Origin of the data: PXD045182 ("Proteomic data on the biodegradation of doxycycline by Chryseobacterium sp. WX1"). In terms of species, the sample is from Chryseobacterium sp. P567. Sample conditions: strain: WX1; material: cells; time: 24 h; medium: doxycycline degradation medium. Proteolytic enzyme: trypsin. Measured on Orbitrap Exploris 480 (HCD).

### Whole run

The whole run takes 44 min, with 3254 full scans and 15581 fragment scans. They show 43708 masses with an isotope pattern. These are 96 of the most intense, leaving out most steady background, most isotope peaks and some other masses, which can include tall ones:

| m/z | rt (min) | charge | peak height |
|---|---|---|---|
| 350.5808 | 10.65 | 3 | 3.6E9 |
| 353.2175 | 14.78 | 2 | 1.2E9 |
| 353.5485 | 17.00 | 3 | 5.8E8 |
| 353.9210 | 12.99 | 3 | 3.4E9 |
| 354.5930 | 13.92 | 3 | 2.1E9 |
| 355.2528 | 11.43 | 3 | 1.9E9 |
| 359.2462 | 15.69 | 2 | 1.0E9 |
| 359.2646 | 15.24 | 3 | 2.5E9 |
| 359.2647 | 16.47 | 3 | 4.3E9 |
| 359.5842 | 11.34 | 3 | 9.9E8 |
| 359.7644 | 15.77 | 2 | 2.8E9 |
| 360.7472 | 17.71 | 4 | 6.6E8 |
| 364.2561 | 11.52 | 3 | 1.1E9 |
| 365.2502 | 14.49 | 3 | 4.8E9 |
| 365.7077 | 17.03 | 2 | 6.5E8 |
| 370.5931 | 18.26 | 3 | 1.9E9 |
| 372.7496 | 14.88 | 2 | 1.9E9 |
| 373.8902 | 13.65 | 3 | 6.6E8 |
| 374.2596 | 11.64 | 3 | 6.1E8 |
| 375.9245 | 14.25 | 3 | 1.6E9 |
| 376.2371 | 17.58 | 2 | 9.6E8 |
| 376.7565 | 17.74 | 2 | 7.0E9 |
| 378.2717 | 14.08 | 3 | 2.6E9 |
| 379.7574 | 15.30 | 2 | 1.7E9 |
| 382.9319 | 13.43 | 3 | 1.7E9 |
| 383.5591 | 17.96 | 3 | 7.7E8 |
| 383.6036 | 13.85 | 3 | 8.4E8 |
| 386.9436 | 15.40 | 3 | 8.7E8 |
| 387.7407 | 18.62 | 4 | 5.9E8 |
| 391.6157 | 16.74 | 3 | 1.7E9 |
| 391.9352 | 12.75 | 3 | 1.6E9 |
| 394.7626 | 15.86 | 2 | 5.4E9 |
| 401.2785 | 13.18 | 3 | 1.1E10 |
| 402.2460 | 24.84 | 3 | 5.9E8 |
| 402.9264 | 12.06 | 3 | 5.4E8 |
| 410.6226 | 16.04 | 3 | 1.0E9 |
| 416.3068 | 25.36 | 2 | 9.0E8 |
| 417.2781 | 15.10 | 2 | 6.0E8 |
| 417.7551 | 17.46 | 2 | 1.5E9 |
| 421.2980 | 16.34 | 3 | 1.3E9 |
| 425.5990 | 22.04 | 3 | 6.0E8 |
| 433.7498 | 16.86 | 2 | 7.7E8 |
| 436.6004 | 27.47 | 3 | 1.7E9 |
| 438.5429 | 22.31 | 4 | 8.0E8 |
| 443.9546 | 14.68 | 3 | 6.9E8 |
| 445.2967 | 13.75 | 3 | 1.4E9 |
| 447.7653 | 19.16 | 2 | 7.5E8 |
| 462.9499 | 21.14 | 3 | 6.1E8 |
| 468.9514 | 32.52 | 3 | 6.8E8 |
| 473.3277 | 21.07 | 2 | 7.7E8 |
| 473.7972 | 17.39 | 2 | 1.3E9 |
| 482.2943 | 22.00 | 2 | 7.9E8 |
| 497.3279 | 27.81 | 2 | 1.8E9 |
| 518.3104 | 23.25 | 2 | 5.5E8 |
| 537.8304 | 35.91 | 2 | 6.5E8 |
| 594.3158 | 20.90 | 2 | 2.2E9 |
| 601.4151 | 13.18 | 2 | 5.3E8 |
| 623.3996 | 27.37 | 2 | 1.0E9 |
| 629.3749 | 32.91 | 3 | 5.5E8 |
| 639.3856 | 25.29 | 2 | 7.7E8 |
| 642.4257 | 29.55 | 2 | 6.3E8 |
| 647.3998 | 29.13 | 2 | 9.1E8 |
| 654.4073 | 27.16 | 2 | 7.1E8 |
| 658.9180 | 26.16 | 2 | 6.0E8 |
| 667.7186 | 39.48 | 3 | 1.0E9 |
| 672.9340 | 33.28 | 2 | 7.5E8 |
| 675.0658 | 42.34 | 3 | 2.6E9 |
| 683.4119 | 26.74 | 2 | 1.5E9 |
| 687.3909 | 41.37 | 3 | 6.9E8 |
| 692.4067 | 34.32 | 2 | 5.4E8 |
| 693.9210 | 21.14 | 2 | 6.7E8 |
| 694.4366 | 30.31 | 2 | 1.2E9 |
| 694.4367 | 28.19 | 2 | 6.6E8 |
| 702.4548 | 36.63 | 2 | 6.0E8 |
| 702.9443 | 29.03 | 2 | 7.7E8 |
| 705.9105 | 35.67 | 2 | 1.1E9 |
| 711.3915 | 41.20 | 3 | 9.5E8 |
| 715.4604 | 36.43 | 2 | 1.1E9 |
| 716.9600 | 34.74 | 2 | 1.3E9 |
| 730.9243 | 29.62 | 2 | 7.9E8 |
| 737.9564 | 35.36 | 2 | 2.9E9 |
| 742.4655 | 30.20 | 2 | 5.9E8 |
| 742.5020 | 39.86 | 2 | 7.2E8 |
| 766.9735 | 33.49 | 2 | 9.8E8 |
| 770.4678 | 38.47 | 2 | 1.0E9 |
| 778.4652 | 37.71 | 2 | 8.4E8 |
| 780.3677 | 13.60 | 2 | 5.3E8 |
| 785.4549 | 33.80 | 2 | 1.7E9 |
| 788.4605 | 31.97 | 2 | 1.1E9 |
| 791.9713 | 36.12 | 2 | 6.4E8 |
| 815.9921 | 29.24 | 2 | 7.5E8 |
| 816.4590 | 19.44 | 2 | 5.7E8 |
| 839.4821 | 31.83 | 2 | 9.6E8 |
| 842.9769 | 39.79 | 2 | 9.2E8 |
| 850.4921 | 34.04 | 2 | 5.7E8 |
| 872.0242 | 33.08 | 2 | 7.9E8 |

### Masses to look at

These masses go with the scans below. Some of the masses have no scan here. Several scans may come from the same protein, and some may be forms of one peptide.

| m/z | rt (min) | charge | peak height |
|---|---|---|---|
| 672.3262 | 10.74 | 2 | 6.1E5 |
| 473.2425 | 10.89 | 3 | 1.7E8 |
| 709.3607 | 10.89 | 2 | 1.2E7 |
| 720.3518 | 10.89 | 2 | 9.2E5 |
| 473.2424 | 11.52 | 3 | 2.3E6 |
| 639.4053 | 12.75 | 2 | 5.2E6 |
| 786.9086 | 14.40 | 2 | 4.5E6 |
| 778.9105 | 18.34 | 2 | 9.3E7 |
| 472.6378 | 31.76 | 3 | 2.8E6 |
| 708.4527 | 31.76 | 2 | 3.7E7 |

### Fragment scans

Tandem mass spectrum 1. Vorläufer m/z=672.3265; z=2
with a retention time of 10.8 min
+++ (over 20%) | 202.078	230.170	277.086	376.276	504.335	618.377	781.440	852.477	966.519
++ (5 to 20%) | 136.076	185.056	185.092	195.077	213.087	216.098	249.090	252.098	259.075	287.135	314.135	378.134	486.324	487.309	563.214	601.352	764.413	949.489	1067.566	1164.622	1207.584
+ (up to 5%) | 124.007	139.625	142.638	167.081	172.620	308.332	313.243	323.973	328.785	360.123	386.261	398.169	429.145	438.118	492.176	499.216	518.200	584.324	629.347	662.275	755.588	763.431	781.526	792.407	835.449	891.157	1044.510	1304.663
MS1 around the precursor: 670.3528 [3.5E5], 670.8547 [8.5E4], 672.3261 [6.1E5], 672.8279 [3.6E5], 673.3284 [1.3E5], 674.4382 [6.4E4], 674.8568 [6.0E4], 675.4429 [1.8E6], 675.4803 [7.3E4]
Proposed peptide: M(+15.99)ETNAYNQK(+229.16)
Chance of being right: 0.99
Other candidates: none
Protein: Uncharacterized protein (EU348_14895, A0A411DQ12, Chryseobacterium indologenes)
Annotation: 618.377: y3; 781.440: y4; 504.335: y2; 376.276: y1; 277.086: b2; 852.477: y5; 230.170: intact tag; 966.519: y6; 249.090: a2; 563.214: b5; 601.352: y3-NH3; 1067.566: y7; 259.075: b2-H2O; 487.309: y2-NH3; 378.134: b3; 764.413: y4-NH3; 287.135: int TNA; 136.076: imm(Y); 213.087: b2-CH4SO; 314.135: b3-CH4SO; 216.098: int TN; 949.489: y6-NH3; 486.324: y2-H2O; 835.449: y5-NH3; 499.216: b5-CH4SO; 360.123: b3-H2O; 763.431: y4-H2O; 662.275: b6-CH4SO; 492.176: b4

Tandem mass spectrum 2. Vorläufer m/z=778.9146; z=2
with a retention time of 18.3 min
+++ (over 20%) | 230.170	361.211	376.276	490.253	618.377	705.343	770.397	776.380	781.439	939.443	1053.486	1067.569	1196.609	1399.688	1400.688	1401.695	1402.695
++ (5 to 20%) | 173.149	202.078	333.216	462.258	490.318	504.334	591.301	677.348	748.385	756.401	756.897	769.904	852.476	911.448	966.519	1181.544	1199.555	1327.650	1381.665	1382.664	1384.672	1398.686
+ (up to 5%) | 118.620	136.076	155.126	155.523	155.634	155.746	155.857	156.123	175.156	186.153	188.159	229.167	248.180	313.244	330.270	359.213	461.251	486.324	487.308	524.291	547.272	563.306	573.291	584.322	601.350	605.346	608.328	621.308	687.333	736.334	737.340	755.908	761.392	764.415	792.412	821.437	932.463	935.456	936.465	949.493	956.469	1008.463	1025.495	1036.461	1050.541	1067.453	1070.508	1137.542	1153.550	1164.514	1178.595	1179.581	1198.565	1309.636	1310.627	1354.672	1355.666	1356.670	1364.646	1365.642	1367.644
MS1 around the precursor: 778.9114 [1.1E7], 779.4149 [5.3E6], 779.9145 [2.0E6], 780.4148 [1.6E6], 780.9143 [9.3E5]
Against scan 1, this peptide measures about 213.18 Da heavier. The peaks in common include that scan's y1, y2, y3, y4, y5, y6 and y7. Shifted by that mass: that scan's b2 to 490.253, b3 to 591.301, b4 to 705.343, b5 to 776.380.
Proposed peptide: (+229.16)-METNAYNQK(+229.16)
Chance of being right: 0.90
Other candidates: none
Protein: Uncharacterized protein (EU348_14895, A0A411DQ12, Chryseobacterium indologenes)
Annotation: 230.170: intact tag; 770.397: p-NH3(2+); 776.380: b5; 490.253: b2; 376.276: y1; 618.377: y3; 705.343: b4; 939.443: b6; 361.211: b1; 1067.569: y7; 781.439: y4; 1196.609: y8; 1053.486: b7; 504.334: y2; 333.216: a1; 966.519: y6; 852.476: y5; 769.904: p-H2O(2+); 1181.544: b8; 591.301: b3; 748.385: a5; 462.258: a2; 911.448: a6; 677.348: a4; 563.306: a3; 601.350: y3-NH3; 1153.550: a8; 949.493: y6-NH3; 487.308: y2-NH3; 1179.581: y8-NH3; 136.076: imm(Y); 1025.495: a7; 1178.595: y8-H2O; 687.333: b4-H2O; 1050.541: y7-NH3; 1164.514: b8-NH3; 486.324: y2-H2O; 764.415: y4-NH3; 573.291: b3-H2O; 1036.461: b7-NH3

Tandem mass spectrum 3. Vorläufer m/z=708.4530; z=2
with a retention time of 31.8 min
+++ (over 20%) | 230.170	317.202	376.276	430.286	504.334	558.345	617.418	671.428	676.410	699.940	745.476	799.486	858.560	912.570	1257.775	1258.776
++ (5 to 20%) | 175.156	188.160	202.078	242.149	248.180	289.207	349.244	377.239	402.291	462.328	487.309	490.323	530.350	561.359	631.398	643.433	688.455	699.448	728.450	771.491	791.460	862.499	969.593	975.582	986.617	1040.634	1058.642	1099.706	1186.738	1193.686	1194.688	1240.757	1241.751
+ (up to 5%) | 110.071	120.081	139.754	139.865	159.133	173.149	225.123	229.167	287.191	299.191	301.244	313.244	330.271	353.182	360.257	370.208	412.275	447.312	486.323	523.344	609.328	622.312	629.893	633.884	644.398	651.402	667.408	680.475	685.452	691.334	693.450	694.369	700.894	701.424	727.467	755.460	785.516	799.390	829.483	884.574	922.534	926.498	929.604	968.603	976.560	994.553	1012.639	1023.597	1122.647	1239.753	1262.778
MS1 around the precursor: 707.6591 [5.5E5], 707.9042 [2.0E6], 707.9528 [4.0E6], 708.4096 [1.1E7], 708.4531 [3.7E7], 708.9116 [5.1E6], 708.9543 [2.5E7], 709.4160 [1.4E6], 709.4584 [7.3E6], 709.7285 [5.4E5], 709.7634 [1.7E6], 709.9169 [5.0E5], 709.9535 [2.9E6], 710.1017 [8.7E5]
Proposed peptide: (+229.16)-SLQLQLQK(+229.16)
Chance of being right: 0.99
Other candidates: none
Protein: TIR domain-containing protein (SAMN05421785_101667, A0A1N7KQS3, Chryseobacterium gambrini)
Annotation: 230.170: intact tag; 558.345: b3; 799.486: b5; 376.276: y1; 317.202: b1; 858.560: y5; 699.940: p-NH3(2+); 617.418: y3; 745.476: y4; 504.334: y2; 671.428: b4; 430.286: b2; 912.570: b6; 986.617: y6; 1040.634: b7; 1099.706: y7; 699.448: p-H2O(2+); 402.291: a2; 530.350: a3; 771.491: a5; 289.207: a1; 643.433: a4; 242.149: int LQ; 728.450: y4-NH3; 969.593: y6-NH3; 487.309: y2-NH3; 412.275: b2-H2O; 727.467: y4-H2O; 884.574: a6; 1012.639: a7; 1023.597: b7-NH3; 370.208: int QLQ; 486.323: y2-H2O

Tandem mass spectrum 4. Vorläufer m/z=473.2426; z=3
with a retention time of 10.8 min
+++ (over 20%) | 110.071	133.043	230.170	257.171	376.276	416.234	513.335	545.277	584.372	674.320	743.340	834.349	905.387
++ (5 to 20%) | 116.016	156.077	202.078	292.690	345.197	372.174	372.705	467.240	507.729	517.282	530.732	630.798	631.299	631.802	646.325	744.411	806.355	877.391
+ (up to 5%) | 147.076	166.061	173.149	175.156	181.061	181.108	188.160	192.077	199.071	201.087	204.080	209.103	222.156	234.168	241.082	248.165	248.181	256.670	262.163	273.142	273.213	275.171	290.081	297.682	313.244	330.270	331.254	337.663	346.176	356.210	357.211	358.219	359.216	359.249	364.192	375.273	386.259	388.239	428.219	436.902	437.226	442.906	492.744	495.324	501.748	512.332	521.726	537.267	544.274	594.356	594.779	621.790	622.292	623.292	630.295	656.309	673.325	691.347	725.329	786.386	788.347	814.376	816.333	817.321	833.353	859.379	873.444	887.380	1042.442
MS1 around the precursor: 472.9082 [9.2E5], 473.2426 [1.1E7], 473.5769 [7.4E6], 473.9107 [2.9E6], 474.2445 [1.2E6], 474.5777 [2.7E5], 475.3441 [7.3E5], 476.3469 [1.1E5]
Proposed peptide: (+229.16)-DAEEC(+57.02)AHK(+229.16)
Chance of being right: 0.99
Other candidates: none
Protein: Uncharacterized protein (EU348_14895, A0A411DQ12, Chryseobacterium indologenes)
Annotation: 376.276: y1; 110.071: imm(H); 513.335: y2; 257.171: y2(2+); 674.320: b4; 545.277: b3; 133.043: imm(C(cam)); 230.170: intact tag; 834.349: b5; 905.387: b6; 584.372: y3; 416.234: b2; 806.355: a5; 646.325: a4; 292.690: y3(2+); 877.391: a6; 345.197: b1; 517.282: a3; 372.705: y4(2+); 467.240: p-H2O(3+); 209.103: int AH; 537.267: y7(2+); 428.219: y5-H2O(2+); 388.239: a2; 521.726: b7(2+); 181.108: int AH-CO; 437.226: y5(2+); 495.324: y2-H2O; 873.444: y5; 359.249: y1-NH3; 364.192: y4-NH3(2+); 656.309: b4-H2O; 492.744: y6-H2O(2+); 201.087: int AE; 816.333: b5-H2O; 887.380: b6-H2O; 290.081: int EC(+57.02); 501.748: y6(2+); 1042.442: b7

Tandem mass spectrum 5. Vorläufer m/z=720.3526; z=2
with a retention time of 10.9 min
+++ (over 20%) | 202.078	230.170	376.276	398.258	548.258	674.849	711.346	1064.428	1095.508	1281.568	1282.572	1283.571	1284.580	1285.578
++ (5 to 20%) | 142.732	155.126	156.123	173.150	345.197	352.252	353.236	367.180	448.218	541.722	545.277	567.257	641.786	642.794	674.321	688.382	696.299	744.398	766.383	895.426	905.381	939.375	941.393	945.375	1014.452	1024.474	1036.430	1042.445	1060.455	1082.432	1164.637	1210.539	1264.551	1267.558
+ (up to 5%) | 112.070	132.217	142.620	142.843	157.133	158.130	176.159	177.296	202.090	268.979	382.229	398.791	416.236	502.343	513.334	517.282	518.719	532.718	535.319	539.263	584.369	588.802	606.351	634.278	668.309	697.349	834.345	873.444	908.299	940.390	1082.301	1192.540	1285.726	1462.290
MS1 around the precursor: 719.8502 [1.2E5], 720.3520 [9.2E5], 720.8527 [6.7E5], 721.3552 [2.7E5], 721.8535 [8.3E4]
Proposed peptide: unknown

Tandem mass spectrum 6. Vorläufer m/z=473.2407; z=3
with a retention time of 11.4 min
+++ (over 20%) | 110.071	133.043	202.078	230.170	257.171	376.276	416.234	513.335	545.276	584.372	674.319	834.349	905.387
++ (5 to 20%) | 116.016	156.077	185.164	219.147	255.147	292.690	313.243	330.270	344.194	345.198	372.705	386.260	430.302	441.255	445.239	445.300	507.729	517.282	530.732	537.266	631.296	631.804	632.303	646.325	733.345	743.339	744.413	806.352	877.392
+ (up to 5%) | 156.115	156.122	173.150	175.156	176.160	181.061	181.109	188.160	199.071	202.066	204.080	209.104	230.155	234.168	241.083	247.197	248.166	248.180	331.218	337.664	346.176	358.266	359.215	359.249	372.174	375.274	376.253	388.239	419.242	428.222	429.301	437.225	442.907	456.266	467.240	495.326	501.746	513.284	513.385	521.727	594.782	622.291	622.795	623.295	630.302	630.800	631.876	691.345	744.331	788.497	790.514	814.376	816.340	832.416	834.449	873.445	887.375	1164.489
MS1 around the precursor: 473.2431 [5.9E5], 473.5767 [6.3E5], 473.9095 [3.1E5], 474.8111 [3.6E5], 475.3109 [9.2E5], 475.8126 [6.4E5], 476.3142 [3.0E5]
Same precursor as scan 4. Shared peaks include that scan's y2(2+), y3, y3(2+), y4(2+), y5, y5(2+), y6(2+) and y7(2+).
Proposed peptide: (+229.16)-DAEEC(+57.02)AHK(+229.16)
Chance of being right: 0.99
Other candidates: none
Protein: Uncharacterized protein (EU348_14895, A0A411DQ12, Chryseobacterium indologenes)
Annotation: 376.276: y1; 230.170: intact tag; 110.071: imm(H); 513.335: y2; 674.319: b4; 257.171: y2(2+); 545.276: b3; 834.349: b5; 133.043: imm(C(cam)); 584.372: y3; 905.387: b6; 416.234: b2; 806.352: a5; 646.325: a4; 877.392: a6; 345.198: b1; 517.282: a3; 292.690: y3(2+); 372.705: y4(2+); 537.266: y7(2+); 467.240: p-H2O(3+); 428.222: y5-H2O(2+); 388.239: a2; 209.104: int AH; 359.249: y1-NH3; 181.109: int AH-CO; 358.266: y1-H2O; 437.225: y5(2+); 501.746: y6(2+); 521.727: b7(2+); 495.326: y2-H2O; 816.340: b5-H2O; 873.445: y5; 887.375: b6-H2O

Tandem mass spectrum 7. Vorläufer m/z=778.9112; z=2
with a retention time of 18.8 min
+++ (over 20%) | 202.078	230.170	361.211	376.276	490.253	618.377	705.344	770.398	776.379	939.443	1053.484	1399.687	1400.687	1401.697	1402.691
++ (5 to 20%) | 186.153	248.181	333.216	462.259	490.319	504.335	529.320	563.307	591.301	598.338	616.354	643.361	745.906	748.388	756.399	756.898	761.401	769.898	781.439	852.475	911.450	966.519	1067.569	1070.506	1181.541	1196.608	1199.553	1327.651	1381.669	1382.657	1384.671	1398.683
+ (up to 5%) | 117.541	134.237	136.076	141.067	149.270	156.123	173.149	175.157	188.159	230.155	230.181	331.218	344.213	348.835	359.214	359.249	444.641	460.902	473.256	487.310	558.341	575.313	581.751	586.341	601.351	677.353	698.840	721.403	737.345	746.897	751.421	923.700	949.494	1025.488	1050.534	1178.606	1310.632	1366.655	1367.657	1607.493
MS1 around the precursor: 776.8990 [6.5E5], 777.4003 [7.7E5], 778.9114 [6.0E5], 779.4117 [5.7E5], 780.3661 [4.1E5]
The same precursor as scan 2. The peaks in common include scan 2's y1, y2, y3, y4, y5, y6, y7 and y8.
Proposed peptide: (+229.16)-METNAYNQK(+229.16)
Chance of being right: 0.99
Other candidates: none
Protein: Uncharacterized protein (EU348_14895, A0A411DQ12, Chryseobacterium indologenes)
Annotation: 230.170: intact tag; 770.398: p-NH3(2+); 376.276: y1; 490.253: b2; 776.379: b5; 705.344: b4; 618.377: y3; 361.211: b1; 939.443: b6; 1053.484: b7; 781.439: y4; 1196.608: y8; 769.898: p-H2O(2+); 504.335: y2; 966.519: y6; 852.475: y5; 333.216: a1; 748.388: a5; 1067.569: y7; 591.301: b3; 462.259: a2; 1181.541: b8; 911.450: a6; 563.307: a3; 1025.488: a7; 949.494: y6-NH3; 487.310: y2-NH3; 601.351: y3-NH3; 136.076: imm(Y); 1178.606: y8-H2O; 1050.534: y7-NH3; 359.249: y1-NH3

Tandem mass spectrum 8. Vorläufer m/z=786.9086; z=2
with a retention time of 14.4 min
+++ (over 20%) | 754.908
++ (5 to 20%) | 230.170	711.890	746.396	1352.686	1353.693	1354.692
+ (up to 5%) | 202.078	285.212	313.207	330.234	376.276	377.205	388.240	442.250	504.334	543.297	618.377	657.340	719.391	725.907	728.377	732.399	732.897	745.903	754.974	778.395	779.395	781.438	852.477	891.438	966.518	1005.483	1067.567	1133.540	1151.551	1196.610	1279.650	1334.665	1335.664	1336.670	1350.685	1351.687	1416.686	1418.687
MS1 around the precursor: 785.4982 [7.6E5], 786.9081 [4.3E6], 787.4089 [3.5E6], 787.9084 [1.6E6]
Compared with scan 1, the neutral mass is about 229.16 Da heavier. The peaks in common include scan 1's y1, y2, y3, y4, y5, y6 and y7.
Proposed peptide: (+229.16)-M(+15.99)ETNAYNQK(+229.16)
Chance of being right: 0.90
Other candidates: none
Protein: Uncharacterized protein (EU348_14895, A0A411DQ12, Chryseobacterium indologenes)
Annotation: 754.908: p-CH4SO(2+); 230.170: intact tag; 376.276: y1; 618.377: y3; 966.518: y6; 781.438: y4; 728.377: b5-CH4SO; 1067.567: y7; 442.250: b2-CH4SO; 1196.610: y8; 891.438: b6-CH4SO; 504.334: y2; 657.340: b4-CH4SO; 1005.483: b7-CH4SO; 852.477: y5; 778.395: p-NH3(2+); 1133.540: b8-CH4SO; 543.297: b3-CH4SO; 377.205: b1

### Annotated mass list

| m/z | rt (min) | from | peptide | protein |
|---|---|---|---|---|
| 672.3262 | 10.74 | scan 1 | M(+15.99)ETNAYNQK(+229.16) | Uncharacterized protein (A0A411DQ12) |
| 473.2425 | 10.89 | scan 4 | (+229.16)-DAEEC(+57.02)AHK(+229.16) | Uncharacterized protein (A0A411DQ12) |
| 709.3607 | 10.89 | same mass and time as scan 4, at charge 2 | (+229.16)-DAEEC(+57.02)AHK(+229.16) | Uncharacterized protein (A0A411DQ12) |
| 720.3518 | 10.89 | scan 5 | not assigned | - |
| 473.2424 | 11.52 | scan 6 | (+229.16)-DAEEC(+57.02)AHK(+229.16) | Uncharacterized protein (A0A411DQ12) |
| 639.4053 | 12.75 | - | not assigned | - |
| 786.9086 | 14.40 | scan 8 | (+229.16)-M(+15.99)ETNAYNQK(+229.16) | Uncharacterized protein (A0A411DQ12) |
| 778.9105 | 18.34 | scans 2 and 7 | (+229.16)-METNAYNQK(+229.16) | Uncharacterized protein (A0A411DQ12) |
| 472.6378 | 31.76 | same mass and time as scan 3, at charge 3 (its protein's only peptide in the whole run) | (+229.16)-SLQLQLQK(+229.16) | TIR domain-containing protein (A0A1N7KQS3) (rests on one peptide) |
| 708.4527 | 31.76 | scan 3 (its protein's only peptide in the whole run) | (+229.16)-SLQLQLQK(+229.16) | TIR domain-containing protein (A0A1N7KQS3) (rests on one peptide) |

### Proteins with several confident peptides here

- Scans 1, 2, 4, 6, 7 and 8: 2 peptides of Uncharacterized protein (EU348_14895, A0A411DQ12, Chryseobacterium indologenes). These scans cover residues 1-9 and 29-36 of its 157 residues.